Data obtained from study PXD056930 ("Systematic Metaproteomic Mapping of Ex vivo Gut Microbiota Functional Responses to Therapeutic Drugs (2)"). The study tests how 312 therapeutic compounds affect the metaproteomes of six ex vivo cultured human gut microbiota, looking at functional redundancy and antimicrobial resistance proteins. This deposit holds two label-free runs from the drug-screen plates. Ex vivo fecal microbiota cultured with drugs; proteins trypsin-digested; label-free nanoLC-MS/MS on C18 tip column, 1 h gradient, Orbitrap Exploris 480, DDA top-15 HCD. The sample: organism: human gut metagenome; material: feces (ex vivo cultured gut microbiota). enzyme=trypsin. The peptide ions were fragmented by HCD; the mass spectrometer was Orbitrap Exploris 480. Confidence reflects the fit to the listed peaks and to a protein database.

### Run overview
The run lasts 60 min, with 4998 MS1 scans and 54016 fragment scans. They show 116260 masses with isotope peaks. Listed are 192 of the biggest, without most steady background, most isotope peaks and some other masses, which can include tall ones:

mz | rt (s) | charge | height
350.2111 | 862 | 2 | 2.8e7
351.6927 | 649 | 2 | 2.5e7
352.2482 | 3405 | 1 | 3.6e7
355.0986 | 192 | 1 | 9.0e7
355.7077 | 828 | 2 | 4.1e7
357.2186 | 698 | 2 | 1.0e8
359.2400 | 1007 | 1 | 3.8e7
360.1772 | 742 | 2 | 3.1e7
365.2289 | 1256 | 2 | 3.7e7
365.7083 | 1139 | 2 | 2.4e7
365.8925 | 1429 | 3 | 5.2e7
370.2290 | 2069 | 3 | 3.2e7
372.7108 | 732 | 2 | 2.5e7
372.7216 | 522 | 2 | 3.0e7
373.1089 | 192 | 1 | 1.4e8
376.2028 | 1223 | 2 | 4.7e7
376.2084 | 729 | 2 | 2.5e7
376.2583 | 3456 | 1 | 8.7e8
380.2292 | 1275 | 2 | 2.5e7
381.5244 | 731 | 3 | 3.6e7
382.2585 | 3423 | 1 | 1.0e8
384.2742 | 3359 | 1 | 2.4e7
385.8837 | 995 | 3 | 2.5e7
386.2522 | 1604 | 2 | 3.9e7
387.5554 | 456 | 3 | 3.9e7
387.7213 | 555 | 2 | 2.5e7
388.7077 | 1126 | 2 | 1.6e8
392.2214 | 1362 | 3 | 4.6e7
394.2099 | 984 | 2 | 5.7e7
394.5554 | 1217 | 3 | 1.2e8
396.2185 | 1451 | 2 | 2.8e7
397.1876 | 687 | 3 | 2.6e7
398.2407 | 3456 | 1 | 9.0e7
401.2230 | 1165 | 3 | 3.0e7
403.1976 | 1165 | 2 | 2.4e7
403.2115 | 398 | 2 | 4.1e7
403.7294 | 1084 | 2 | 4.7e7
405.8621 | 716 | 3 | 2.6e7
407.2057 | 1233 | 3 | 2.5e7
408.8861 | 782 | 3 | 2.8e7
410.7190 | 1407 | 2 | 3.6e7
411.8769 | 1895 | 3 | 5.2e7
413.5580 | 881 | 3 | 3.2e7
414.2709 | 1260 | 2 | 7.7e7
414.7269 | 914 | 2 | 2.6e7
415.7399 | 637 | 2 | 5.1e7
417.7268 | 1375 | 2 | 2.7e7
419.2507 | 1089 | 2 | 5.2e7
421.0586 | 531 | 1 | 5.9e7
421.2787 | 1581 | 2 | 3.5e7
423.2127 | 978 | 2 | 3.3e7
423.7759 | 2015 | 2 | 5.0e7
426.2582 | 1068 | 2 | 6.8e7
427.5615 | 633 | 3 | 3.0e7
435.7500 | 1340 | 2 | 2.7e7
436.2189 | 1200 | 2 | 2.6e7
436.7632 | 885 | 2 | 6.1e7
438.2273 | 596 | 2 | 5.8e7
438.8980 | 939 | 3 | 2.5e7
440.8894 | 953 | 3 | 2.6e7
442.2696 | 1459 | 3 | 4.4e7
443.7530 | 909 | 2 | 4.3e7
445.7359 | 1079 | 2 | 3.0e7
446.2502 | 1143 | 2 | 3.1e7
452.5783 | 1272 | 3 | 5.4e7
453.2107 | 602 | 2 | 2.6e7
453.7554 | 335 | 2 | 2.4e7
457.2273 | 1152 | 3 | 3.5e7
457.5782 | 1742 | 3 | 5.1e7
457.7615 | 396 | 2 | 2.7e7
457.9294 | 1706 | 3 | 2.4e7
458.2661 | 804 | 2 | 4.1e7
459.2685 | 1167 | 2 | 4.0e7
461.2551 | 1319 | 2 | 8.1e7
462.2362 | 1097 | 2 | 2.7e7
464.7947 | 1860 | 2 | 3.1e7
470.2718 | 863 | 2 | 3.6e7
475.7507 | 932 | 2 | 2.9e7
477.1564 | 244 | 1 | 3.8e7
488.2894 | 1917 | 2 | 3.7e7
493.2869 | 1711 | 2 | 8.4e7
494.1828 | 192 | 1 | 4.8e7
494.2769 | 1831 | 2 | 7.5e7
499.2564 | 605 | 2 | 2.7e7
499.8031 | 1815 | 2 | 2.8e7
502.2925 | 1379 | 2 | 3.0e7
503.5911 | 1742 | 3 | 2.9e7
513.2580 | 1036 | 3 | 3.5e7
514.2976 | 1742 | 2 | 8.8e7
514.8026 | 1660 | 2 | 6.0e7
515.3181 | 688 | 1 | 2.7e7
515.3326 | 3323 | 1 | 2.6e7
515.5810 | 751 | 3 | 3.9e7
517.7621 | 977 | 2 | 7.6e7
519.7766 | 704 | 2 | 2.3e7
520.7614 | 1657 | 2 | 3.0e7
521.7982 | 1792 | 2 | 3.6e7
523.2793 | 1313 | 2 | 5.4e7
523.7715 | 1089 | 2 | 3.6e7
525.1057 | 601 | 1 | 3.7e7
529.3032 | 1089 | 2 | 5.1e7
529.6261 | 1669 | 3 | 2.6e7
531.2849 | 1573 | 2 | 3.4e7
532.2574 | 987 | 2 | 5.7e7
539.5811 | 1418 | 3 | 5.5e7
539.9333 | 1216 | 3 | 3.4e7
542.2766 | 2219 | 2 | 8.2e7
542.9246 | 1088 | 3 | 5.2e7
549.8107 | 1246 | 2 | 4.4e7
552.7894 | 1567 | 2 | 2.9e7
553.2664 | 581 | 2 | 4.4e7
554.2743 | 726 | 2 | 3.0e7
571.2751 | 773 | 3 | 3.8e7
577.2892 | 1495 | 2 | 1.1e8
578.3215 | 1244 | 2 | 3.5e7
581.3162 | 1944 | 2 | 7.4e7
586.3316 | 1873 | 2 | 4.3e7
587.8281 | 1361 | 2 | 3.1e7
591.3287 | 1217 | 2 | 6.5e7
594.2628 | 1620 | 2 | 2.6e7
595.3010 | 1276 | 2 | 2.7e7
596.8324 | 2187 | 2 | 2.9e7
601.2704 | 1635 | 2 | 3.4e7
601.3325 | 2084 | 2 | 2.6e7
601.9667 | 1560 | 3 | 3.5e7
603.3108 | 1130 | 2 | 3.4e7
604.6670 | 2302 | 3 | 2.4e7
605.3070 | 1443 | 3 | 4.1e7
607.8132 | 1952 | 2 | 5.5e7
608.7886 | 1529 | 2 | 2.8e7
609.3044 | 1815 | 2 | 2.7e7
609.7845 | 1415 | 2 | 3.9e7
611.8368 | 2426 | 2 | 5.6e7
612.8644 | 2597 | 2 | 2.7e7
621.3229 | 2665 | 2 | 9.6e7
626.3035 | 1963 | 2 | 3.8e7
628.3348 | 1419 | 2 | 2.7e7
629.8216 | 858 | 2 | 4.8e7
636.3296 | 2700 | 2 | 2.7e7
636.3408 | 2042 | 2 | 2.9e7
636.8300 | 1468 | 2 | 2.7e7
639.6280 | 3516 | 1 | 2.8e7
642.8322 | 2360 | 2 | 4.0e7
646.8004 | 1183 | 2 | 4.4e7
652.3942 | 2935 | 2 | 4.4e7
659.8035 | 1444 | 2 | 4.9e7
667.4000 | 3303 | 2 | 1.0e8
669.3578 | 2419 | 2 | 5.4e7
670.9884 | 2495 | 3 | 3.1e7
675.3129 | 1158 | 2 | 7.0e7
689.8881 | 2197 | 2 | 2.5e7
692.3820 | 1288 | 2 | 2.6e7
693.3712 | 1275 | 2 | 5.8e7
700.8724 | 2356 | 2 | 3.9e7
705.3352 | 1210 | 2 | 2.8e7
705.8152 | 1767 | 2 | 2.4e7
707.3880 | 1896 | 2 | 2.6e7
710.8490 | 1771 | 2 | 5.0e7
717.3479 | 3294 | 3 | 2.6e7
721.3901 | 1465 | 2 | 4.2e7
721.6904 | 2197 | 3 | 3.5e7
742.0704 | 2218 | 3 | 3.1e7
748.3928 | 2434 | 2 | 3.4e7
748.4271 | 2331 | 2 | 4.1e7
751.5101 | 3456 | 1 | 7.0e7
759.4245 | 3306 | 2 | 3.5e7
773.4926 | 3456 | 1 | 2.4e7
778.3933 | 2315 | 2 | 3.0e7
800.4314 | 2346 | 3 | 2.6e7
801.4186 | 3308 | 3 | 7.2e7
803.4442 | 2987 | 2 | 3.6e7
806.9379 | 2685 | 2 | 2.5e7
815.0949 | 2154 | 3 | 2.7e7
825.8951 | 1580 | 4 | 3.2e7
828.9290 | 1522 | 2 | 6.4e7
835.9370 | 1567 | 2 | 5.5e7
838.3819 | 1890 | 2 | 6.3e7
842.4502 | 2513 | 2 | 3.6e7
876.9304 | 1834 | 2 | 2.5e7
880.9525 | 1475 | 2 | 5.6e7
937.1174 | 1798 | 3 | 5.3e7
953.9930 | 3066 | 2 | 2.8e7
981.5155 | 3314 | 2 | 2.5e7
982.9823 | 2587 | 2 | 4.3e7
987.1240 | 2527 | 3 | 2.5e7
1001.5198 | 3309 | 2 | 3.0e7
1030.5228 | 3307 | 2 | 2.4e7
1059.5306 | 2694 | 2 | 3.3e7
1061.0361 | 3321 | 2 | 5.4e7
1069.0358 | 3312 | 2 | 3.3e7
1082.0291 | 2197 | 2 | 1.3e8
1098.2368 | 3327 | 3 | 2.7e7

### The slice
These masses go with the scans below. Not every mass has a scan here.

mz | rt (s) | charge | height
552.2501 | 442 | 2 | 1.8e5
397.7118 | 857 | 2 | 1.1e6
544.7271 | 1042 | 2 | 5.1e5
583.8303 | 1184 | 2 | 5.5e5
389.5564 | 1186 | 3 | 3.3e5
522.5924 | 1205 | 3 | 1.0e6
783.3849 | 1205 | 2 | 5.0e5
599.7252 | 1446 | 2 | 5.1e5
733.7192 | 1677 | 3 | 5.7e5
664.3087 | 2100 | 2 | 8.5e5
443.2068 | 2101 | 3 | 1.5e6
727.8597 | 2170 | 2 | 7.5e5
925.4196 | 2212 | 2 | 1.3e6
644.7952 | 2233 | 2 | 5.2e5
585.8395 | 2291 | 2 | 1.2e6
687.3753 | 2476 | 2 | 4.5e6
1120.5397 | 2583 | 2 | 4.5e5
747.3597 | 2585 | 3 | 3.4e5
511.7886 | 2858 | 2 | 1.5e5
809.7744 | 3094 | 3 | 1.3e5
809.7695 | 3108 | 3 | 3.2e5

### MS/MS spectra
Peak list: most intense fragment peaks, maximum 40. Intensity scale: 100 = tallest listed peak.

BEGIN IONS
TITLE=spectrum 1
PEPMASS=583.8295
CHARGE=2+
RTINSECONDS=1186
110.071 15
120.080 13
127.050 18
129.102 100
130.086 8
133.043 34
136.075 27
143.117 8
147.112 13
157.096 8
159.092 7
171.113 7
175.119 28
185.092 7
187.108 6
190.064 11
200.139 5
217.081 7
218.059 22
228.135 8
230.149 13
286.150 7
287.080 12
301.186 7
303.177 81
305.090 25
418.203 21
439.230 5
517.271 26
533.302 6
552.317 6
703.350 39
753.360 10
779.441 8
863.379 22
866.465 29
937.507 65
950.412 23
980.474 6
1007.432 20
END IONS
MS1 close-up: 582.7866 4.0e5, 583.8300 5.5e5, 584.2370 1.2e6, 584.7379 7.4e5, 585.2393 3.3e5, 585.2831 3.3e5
Identified fragments:
y1 +R: 175.12
y3 +YT: 439.23
y4 +L: 552.32
y6 +NL: 779.44
y7 +S: 866.47
y8 +A: 937.51
y9^2 +K: 533.30
b2 +TK: 230.15
b3 +A: 301.19
imm Y: 136.08
Proposed sequence: TKASNLLYTR - 99%
Likely also present: C[+57.0215]GSC[+57.0215]WVDQR, 2+, precursor 584.24. Ions: b2 218.06, y2 303.18, b3 305.09, y3 418.20, y4 517.27, y5 703.35, y6 863.38, y7 950.41, y8 1007.43

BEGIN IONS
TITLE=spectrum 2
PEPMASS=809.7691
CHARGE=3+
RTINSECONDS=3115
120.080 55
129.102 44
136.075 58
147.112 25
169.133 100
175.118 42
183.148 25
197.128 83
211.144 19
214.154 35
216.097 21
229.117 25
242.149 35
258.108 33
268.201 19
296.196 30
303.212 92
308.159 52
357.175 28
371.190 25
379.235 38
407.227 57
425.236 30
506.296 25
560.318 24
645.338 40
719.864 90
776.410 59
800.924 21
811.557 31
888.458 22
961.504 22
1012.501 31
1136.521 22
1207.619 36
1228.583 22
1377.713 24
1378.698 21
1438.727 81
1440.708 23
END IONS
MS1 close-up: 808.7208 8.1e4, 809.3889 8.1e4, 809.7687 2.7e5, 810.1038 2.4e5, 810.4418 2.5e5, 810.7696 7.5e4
Identified fragments:
y1 +R: 175.12
y2 +K: 303.21
y5 +AAD: 560.32
y9: 1012.50
y11 +TD: 1228.58
y13 +PL: 1438.73
y13^2: 719.86
y14^2 +L: 776.41
y17^2 +EQI: 961.50
b3 +[-17.0265]-QVP: 308.16
b4 +V: 407.23
b5 +V: 506.30
y16-NH3^2: 888.46
a4: 379.24
internal-DAA: 258.11
internal-VPV: 296.20
internal-VEQ: 357.18
internal-EQI: 371.19
internal-PVVE: 425.24
Proposed sequence: [-17.0265]-QVPVVEQILPLTDSHLDAADKR - 90%

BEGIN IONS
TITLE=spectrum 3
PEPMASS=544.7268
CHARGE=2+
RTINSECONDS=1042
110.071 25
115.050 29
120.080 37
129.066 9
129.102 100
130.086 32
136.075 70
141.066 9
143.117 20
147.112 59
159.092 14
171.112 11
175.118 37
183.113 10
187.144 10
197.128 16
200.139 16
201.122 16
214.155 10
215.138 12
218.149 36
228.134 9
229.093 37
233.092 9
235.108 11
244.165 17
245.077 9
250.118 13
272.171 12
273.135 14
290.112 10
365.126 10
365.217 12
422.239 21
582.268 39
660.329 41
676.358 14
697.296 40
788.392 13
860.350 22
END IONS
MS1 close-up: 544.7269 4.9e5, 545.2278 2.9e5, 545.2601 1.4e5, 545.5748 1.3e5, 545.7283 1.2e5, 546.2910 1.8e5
Identified fragments:
y1 +K: 147.11
y2 +A: 218.15
y3 +F: 365.22
y4 +G: 422.24
y5 +C[+57.0215]: 582.27
y6 +D: 697.30
y7 +Y: 860.35
b2 +GG: 115.05
b3 +N: 229.09
y1-H2O: 129.10
y1-NH3: 130.09
y2-H2O: 200.14
y2-NH3: 201.12
internal-C[+57.0215]GF: 365.13
imm F: 120.08
imm Y: 136.08
Proposed sequence: GGNYDC[+57.0215]GFAK - 99%

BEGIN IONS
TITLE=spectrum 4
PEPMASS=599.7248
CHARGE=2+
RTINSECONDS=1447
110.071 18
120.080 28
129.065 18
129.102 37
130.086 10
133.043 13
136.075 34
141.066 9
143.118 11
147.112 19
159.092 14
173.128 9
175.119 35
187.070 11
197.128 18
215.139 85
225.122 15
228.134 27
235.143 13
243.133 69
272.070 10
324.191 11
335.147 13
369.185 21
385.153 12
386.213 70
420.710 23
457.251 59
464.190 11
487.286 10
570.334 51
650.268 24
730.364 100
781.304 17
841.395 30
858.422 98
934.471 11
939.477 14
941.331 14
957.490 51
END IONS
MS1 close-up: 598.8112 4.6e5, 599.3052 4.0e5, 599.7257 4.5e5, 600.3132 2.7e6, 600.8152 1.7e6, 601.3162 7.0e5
Identified fragments:
y1 +R: 175.12
y2 +C[+57.0215]: 335.15
y3 +E: 464.19
y4 +W: 650.27
y5 +M: 781.30
y6 +C[+57.0215]: 941.33
b2 +AG: 129.07
imm C(cam): 133.04
imm W: 159.09
Proposed sequence: AGEC[+57.0215]MWEC[+57.0215]R - 90%
Likely also present: ELVQC[+57.0215]LAPNR, 2+, precursor 600.31. Ions: b2 243.13, y3 386.21, y4 457.25, y5 570.33, y6 730.36, y7 858.42, y8 957.49

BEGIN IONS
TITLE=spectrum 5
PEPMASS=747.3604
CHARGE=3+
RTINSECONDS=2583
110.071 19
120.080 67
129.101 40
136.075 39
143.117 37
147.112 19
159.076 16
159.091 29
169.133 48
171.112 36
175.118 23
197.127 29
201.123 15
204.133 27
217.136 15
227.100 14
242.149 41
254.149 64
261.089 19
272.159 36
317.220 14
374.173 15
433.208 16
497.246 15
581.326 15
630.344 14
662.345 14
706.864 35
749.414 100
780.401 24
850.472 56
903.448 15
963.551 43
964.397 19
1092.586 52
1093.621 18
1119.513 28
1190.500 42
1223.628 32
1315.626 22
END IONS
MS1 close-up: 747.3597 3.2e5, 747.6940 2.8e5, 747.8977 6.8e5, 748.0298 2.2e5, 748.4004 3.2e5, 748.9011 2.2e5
Identified fragments:
y1 +R: 175.12
y7: 964.40
y9 +PE: 1190.50
b2 +GI: 171.11
b3 +A: 242.15
a2: 143.12
imm W: 159.09
Proposed sequence: GIAVNVPVWNPENC[+57.0215]IQC[+57.0215]NR - 90%
Likely also present: ASLMELTPATYIGK, 2+, precursor 747.90. Ions: y1 147.11, b2 159.08, y2 204.13, b3 272.16, y3 317.22, y5 581.33, y7 749.41, y9 963.55, y10 1092.59, y11 1223.63

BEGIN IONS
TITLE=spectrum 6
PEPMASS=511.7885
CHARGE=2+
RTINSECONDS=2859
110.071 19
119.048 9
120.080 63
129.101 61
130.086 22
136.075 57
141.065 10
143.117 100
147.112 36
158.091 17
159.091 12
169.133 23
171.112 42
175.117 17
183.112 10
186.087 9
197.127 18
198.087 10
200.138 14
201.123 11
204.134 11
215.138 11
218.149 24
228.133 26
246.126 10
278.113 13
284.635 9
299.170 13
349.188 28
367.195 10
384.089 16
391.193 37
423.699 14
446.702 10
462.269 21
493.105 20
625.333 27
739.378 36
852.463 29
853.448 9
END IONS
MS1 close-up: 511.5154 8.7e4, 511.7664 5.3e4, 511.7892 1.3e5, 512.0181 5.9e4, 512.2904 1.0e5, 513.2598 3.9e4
Identified fragments:
y1 +K: 147.11
y2 +A: 218.15
y3 +M: 349.19
y4 +L: 462.27
y5 +Y: 625.33
y6 +N: 739.38
y7 +L: 852.46
b2 +GL: 171.11
y1-H2O: 129.10
y1-NH3: 130.09
y2-H2O: 200.14
y2-NH3: 201.12
a2: 143.12
internal-LN: 228.13
internal-NY: 278.11
internal-LNY: 391.19
imm Y: 136.08
Proposed sequence: GLLNYLMAK - 99%

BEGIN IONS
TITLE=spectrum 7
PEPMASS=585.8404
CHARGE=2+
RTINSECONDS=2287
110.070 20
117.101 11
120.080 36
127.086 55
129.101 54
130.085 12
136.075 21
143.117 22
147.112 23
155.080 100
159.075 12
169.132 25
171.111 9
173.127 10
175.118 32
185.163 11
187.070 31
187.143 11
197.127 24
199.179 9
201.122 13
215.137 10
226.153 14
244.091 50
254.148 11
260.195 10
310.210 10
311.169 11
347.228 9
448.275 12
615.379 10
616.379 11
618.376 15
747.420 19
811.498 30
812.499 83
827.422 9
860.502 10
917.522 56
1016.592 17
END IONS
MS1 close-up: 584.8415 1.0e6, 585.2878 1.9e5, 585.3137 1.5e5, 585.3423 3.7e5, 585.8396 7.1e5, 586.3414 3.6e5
Identified fragments:
y1 +K: 147.11
y2 +L: 260.20
y3 +S: 347.23
y4 +T: 448.28
y6 +GL: 618.38
y7 +E: 747.42
y8 +L: 860.50
y9 +G: 917.52
y10 +V: 1016.59
b2 +GP: 155.08
b3 +V: 254.15
b4 +G: 311.17
y1-H2O: 129.10
y1-NH3: 130.09
a2: 127.09
a3: 226.15
Proposed sequence: GPVGLEGLTSLK - 99%

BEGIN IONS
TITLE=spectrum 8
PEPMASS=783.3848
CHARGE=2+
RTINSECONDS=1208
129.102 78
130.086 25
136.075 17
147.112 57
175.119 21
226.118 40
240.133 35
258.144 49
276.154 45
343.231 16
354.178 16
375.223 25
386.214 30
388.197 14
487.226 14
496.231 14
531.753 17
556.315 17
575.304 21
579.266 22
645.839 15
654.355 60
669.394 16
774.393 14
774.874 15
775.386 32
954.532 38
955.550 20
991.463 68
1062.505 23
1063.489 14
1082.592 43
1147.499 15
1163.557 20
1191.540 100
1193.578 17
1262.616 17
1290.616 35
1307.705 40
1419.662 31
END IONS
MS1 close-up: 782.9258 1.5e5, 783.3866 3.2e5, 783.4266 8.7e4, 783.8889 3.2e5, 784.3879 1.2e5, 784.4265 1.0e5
Identified fragments:
y1 +K: 147.11
y2 +E: 276.15
y3 +V: 375.22
y5 +AE: 575.30
b4: 579.27
b6 +PV: 775.39
b6^2: 388.20
b8 +TD: 991.46
b8^2: 496.23
b9 +A: 1062.51
b9^2: 531.75
b10 +E: 1191.54
b11 +V: 1290.62
b12 +E: 1419.66
y1-H2O: 129.10
y1-NH3: 130.09
y2-H2O: 258.14
b8-H2O^2: 487.23
a11: 1262.62
prec-H2O^2: 774.39
prec-NH3^2: 774.87
imm Y: 136.08
Proposed sequence: RYVC[+57.0215]PVTDAEVEK - 99%

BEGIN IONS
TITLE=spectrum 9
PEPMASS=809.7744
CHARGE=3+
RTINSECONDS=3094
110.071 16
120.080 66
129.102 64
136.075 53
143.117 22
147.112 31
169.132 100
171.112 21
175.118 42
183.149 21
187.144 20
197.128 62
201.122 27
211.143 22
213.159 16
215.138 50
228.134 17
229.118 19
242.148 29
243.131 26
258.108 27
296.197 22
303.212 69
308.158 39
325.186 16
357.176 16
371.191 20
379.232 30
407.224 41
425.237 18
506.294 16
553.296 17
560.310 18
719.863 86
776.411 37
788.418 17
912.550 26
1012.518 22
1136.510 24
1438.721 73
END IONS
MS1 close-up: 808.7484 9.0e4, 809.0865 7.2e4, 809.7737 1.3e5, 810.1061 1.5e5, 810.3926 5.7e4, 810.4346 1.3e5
Same precursor as scan 2 and at about the same time. Recurring here: scan 2's b5, y1, y2, y5, y9, y13, y13^2 and y14^2.
Identified fragments:
y1 +R: 175.12
y2 +K: 303.21
y5 +AAD: 560.31
y7 +LD: 788.42
y9 +SH: 1012.52
y13: 1438.72
y13^2: 719.86
y14^2 +L: 776.41
b3 +[-17.0265]-QVP: 308.16
b4 +V: 407.22
b5 +V: 506.29
a4: 379.23
internal-DAA: 258.11
internal-VPV: 296.20
internal-VEQ: 357.18
internal-EQI: 371.19
internal-PVVE: 425.24
internal-PVVEQ: 553.30
imm H: 110.07
Proposed sequence: [-17.0265]-QVPVVEQILPLTDSHLDAADKR - 90%

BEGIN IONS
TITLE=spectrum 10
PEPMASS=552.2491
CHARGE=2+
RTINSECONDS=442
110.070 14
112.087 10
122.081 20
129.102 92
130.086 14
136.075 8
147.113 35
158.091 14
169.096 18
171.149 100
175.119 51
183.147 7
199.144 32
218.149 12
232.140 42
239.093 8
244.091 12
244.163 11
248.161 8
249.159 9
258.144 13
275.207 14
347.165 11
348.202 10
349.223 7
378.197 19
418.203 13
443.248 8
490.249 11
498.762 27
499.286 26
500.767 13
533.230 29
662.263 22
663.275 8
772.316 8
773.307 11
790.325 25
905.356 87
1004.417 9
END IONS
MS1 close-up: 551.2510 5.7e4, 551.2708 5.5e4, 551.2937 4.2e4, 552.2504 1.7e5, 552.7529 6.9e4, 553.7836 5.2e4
Identified fragments:
y1 +R: 175.12
y2 +G: 232.14
y3 +D: 347.17
y4 +A: 418.20
y5 +D: 533.23
y6 +E: 662.26
y7 +Q: 790.33
y8 +D: 905.36
y9 +V: 1004.42
b2 +VV: 199.14
y1-NH3: 158.09
y7-H2O: 772.32
y7-NH3: 773.31
a2: 171.15
internal-DQ: 244.09
imm R-NH3: 112.09
Proposed sequence: VVDQEDADGR - 99%

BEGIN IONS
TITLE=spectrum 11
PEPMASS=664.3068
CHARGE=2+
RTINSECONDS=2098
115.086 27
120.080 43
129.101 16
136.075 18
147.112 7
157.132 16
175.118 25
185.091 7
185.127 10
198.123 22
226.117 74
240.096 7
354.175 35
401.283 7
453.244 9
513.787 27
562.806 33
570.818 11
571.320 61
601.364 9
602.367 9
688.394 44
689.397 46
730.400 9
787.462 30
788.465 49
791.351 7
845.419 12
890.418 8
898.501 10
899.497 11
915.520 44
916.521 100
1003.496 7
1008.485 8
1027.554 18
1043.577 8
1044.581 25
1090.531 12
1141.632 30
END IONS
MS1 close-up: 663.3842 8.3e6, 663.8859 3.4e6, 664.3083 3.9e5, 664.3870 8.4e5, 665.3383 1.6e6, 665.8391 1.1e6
Identified fragments:
y1 +R: 175.12
y6: 730.40
y7 +D: 845.42
y8 +Y: 1008.49
imm F: 120.08
imm Y: 136.08
Proposed sequence: DGFYDGTIFHR - 90%
Likely also present: LAPQQVSAEILR, 2+, precursor 662.88. Ions: b2 185.13, y5 601.36, y6 688.39, y7 787.46, y8 915.52

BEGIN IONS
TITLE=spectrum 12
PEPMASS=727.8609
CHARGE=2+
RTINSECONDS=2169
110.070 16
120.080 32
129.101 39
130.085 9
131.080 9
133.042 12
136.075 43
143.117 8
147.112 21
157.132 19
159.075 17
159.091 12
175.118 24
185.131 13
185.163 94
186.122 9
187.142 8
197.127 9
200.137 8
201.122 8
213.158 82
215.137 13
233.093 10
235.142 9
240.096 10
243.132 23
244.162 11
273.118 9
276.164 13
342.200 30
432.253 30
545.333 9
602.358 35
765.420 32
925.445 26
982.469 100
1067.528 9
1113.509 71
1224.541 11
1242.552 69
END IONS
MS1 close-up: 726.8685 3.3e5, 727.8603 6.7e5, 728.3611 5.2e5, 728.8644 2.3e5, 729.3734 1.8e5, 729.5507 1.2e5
Identified fragments:
y1 +R: 175.12
y2 +T: 276.16
y4 +GV: 432.25
y5 +I: 545.33
y6 +G: 602.36
y7 +Y: 765.42
y8 +C[+57.0215]: 925.45
y9 +G: 982.47
y10 +M: 1113.51
y11 +E: 1242.55
b2 +VL: 213.16
b3 +E: 342.20
y11-H2O: 1224.54
a2: 185.16
internal-VT: 201.12
internal-LE-CO: 215.14
internal-LE: 243.13
imm C(cam): 133.04
imm Y: 136.08
Proposed sequence: VLEMGC[+57.0215]YGIGVTR - 99%

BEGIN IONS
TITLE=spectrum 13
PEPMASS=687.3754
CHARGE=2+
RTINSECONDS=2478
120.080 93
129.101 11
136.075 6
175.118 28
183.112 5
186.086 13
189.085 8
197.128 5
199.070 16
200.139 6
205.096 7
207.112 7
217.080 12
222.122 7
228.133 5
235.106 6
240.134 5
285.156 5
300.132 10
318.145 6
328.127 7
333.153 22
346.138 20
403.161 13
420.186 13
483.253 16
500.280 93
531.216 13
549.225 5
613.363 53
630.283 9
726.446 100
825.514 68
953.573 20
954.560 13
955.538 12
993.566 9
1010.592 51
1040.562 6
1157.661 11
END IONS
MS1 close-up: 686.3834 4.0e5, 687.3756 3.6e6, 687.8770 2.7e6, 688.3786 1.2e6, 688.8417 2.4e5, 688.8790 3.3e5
Identified fragments:
y1 +R: 175.12
y4 +PVE: 500.28
y5 +L: 613.36
y6 +L: 726.45
y7 +V: 825.51
y8 +Q: 953.57
y9 +G: 1010.59
y10 +F: 1157.66
b2 +ES: 217.08
b5 +FGQ: 549.23
y4-NH3: 483.25
y9-NH3: 993.57
b2-H2O: 199.07
b3-H2O: 346.14
b4-H2O: 403.16
b5-H2O: 531.22
b6-H2O: 630.28
a2: 189.09
internal-GQ: 186.09
internal-PV: 197.13
internal-QV-CO: 200.14
internal-FG: 205.10
internal-SF-CO: 207.11
internal-QV: 228.13
internal-SF: 235.11
internal-GQV: 285.16
internal-FGQ: 333.15
internal-SFGQ: 420.19
imm F: 120.08
Proposed sequence: ESFGQVLLPVER - 99%

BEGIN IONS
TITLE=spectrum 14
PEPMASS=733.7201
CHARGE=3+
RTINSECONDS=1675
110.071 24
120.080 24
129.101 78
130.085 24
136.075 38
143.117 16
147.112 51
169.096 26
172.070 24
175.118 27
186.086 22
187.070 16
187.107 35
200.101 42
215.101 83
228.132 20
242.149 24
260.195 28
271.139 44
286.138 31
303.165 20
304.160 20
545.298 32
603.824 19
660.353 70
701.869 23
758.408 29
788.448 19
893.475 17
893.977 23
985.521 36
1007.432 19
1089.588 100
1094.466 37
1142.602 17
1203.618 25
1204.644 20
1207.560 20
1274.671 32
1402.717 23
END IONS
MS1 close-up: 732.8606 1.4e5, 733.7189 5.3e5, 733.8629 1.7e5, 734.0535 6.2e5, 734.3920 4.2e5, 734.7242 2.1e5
Identified fragments:
y1 +K: 147.11
y2 +I: 260.20
y6: 660.35
y7 +K: 788.45
y10 +PGF: 1089.59
y10^2: 545.30
y12 +AN: 1274.67
y13 +Q: 1402.72
y13^2: 701.87
y14^2 +I: 758.41
y17^2 +GNV: 893.48
b2 +VD: 215.10
b3 +A: 286.14
y1-H2O: 129.10
y1-NH3: 130.09
a2: 187.11
internal-GN: 172.07
internal-QG: 186.09
internal-DA: 187.07
internal-AQ: 200.10
internal-IQ: 242.15
internal-GNV: 271.14
imm F: 120.08
y17^2 iso1: 893.98
Proposed sequence: VDAQGNVIQANPGFKPSSEIK - 99%

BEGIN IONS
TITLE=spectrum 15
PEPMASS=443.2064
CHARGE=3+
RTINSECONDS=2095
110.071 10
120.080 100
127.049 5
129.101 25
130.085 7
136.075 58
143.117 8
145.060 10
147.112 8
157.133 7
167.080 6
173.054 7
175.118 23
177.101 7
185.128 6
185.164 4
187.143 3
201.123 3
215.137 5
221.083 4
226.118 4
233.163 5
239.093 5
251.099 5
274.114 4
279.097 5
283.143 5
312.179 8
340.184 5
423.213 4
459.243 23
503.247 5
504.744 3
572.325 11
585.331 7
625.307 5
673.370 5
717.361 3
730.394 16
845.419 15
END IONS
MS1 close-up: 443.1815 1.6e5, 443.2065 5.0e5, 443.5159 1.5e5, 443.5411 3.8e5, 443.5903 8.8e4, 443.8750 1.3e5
Same neutral mass as scan 11, at another charge and at about the same time. The peaks in common include that scan's y1, y6 and y7.
Identified fragments:
y1 +R: 175.12
y2 +H: 312.18
y3 +F: 459.24
y4 +I: 572.33
y5 +T: 673.37
y6 +G: 730.39
y7 +D: 845.42
y7^2: 423.21
y8^2 +Y: 504.74
b2 +DG: 173.05
a2: 145.06
internal-TI-CO: 187.14
internal-TI: 215.14
internal-YD-CO: 251.10
internal-YD: 279.10
imm H: 110.07
imm F: 120.08
imm Y: 136.08
Proposed sequence: DGFYDGTIFHR - 99%

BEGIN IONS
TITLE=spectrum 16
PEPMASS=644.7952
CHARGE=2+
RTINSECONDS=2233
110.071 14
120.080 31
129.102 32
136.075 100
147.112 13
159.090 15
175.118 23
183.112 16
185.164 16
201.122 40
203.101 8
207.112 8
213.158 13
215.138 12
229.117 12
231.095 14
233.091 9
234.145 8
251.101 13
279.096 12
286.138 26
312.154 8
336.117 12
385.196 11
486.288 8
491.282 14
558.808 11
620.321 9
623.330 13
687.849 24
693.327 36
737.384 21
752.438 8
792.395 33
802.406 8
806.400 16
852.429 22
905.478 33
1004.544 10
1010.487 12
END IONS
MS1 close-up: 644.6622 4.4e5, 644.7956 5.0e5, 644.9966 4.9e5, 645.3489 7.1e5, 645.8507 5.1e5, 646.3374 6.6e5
Identified fragments:
y1 +K: 147.11
y2 +S: 234.15
y5 +SGL: 491.28
y6 +E: 620.32
y7 +W: 806.40
y9 +GF: 1010.49
b2 +YD: 279.10
b3 +G: 336.12
y1-H2O: 129.10
a2: 251.10
imm F: 120.08
imm Y: 136.08
imm W: 159.09
Proposed sequence: YDGFWESGLSK - 99%
Likely also present: GDIVLVGQEFGR, 2+, precursor 645.35. Ions: y1 175.12, b3 286.14, y6 693.33, y7 792.40, y8 905.48, y9 1004.54

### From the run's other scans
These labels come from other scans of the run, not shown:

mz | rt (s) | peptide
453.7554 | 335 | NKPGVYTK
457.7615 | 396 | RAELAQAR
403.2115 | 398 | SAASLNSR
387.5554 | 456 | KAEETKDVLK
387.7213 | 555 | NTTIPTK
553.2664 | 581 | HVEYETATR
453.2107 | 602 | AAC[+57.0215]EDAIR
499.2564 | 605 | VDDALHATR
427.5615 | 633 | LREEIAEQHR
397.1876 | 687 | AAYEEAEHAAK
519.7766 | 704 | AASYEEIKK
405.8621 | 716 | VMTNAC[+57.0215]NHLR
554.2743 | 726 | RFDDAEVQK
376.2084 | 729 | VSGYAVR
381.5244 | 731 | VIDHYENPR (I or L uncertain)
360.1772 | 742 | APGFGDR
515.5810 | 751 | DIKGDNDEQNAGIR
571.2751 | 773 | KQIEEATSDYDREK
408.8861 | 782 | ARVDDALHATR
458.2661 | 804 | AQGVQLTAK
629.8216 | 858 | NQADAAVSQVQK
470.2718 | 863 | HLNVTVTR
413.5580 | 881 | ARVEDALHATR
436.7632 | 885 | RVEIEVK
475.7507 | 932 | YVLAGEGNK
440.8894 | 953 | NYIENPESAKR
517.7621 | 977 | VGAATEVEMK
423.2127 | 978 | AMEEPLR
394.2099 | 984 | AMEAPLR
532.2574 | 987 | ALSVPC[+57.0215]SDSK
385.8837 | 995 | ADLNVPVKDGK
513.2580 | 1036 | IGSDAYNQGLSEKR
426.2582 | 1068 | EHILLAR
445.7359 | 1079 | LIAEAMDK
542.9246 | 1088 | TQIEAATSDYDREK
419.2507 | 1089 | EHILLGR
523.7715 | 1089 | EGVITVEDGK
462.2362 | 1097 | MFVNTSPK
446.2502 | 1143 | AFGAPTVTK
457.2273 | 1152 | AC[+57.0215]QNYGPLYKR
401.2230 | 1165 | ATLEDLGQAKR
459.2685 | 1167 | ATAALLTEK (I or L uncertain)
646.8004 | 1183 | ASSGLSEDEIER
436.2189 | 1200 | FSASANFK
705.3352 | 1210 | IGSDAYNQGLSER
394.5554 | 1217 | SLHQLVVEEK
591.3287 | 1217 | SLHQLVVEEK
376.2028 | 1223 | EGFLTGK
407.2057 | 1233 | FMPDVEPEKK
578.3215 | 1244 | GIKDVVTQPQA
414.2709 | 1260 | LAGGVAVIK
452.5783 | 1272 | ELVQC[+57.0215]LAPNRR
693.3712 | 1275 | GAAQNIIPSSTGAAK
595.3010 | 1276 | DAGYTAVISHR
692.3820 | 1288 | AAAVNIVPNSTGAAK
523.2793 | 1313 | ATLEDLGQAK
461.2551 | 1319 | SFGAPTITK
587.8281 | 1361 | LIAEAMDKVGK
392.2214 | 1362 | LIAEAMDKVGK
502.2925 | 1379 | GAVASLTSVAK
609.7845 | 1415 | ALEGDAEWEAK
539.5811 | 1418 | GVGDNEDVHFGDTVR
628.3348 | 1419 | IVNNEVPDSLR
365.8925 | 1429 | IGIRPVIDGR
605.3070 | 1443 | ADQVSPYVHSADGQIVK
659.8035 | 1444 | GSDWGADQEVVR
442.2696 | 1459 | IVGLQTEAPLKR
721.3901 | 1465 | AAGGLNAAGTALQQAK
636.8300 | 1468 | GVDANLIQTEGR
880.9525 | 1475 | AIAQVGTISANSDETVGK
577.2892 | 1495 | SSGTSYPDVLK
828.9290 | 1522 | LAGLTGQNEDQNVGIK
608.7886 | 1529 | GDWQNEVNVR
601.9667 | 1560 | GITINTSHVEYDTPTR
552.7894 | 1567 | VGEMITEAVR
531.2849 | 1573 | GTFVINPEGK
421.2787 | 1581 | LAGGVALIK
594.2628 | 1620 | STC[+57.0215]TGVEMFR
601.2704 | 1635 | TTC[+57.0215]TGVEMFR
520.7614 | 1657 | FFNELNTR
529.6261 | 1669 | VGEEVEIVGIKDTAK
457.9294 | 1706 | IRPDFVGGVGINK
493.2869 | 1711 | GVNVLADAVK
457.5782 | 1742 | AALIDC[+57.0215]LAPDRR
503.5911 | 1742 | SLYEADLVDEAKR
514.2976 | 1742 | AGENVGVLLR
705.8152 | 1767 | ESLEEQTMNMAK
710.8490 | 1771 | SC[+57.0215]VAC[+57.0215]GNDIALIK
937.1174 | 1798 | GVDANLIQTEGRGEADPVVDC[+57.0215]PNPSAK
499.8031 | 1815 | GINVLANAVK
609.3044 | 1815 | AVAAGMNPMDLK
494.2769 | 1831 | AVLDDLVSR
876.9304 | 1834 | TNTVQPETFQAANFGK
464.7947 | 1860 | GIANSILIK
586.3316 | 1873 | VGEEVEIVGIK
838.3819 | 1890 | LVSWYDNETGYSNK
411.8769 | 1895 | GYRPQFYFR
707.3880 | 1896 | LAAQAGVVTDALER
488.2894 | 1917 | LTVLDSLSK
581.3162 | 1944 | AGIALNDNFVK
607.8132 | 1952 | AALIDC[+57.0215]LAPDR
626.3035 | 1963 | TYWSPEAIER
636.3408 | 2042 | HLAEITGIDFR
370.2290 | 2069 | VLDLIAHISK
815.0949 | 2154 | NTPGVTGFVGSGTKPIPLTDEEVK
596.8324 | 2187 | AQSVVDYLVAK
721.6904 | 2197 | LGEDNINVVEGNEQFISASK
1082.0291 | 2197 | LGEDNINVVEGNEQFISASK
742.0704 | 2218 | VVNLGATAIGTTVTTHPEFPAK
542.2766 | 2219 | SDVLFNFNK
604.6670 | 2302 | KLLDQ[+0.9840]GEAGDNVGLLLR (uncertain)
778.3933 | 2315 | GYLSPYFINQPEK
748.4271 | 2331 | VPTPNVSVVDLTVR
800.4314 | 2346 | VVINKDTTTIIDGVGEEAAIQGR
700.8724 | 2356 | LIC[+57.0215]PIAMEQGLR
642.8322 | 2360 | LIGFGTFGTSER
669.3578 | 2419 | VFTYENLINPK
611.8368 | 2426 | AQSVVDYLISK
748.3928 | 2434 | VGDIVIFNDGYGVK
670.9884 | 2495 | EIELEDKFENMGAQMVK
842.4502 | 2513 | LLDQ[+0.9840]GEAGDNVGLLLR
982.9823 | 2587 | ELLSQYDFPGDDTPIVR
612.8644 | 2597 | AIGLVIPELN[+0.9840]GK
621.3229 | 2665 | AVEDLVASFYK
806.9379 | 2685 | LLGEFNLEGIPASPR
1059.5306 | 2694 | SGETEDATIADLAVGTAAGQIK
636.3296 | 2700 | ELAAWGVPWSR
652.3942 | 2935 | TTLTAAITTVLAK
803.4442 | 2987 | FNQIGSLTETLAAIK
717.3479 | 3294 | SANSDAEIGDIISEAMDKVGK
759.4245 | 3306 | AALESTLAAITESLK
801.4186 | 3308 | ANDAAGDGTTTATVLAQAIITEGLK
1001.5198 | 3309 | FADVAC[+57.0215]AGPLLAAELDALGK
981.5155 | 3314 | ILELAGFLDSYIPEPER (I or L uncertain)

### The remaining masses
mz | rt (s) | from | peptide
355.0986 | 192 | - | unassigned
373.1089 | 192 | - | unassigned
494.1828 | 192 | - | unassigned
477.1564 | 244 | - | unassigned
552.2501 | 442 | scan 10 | VVDQEDADGR
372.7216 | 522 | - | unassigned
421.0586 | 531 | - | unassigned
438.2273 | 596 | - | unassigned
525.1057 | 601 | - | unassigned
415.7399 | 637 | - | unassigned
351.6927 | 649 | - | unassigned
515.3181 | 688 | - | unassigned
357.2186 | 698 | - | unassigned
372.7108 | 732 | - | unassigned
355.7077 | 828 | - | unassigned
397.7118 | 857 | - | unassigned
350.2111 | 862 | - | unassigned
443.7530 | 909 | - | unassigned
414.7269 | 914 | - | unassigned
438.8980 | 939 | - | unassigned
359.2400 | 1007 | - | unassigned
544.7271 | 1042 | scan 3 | GGNYDC[+57.0215]GFAK
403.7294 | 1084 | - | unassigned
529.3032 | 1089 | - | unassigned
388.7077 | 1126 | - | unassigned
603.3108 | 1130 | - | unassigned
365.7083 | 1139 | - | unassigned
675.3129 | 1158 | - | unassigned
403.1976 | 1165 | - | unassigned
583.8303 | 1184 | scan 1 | TKASNLLYTR
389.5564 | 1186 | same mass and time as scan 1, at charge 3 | TKASNLLYTR
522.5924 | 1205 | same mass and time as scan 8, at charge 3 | RYVC[+57.0215]PVTDAEVEK
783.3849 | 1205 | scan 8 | RYVC[+57.0215]PVTDAEVEK
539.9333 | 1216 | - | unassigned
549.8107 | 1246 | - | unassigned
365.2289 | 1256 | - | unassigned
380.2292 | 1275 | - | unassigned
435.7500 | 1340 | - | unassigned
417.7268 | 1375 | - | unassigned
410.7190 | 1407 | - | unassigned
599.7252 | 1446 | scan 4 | AGEC[+57.0215]MWEC[+57.0215]R
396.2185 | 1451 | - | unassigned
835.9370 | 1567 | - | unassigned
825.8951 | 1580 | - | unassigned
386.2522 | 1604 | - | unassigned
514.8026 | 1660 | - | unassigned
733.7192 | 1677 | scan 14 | VDAQGNVIQANPGFKPSSEIK
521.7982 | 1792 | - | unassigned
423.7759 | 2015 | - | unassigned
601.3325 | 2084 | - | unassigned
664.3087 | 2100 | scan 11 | DGFYDGTIFHR
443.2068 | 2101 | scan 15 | DGFYDGTIFHR
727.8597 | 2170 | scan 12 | VLEMGC[+57.0215]YGIGVTR
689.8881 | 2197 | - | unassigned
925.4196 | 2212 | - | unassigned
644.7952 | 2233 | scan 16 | YDGFWESGLSK
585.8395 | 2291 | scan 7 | GPVGLEGLTSLK
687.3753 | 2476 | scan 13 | ESFGQVLLPVER
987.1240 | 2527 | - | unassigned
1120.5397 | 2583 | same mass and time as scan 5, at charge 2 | GIAVNVPVWNPENC[+57.0215]IQC[+57.0215]NR
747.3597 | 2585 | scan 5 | GIAVNVPVWNPENC[+57.0215]IQC[+57.0215]NR
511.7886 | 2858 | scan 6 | GLLNYLMAK
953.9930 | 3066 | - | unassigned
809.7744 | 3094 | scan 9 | [-17.0265]-QVPVVEQILPLTDSHLDAADKR
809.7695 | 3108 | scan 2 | [-17.0265]-QVPVVEQILPLTDSHLDAADKR
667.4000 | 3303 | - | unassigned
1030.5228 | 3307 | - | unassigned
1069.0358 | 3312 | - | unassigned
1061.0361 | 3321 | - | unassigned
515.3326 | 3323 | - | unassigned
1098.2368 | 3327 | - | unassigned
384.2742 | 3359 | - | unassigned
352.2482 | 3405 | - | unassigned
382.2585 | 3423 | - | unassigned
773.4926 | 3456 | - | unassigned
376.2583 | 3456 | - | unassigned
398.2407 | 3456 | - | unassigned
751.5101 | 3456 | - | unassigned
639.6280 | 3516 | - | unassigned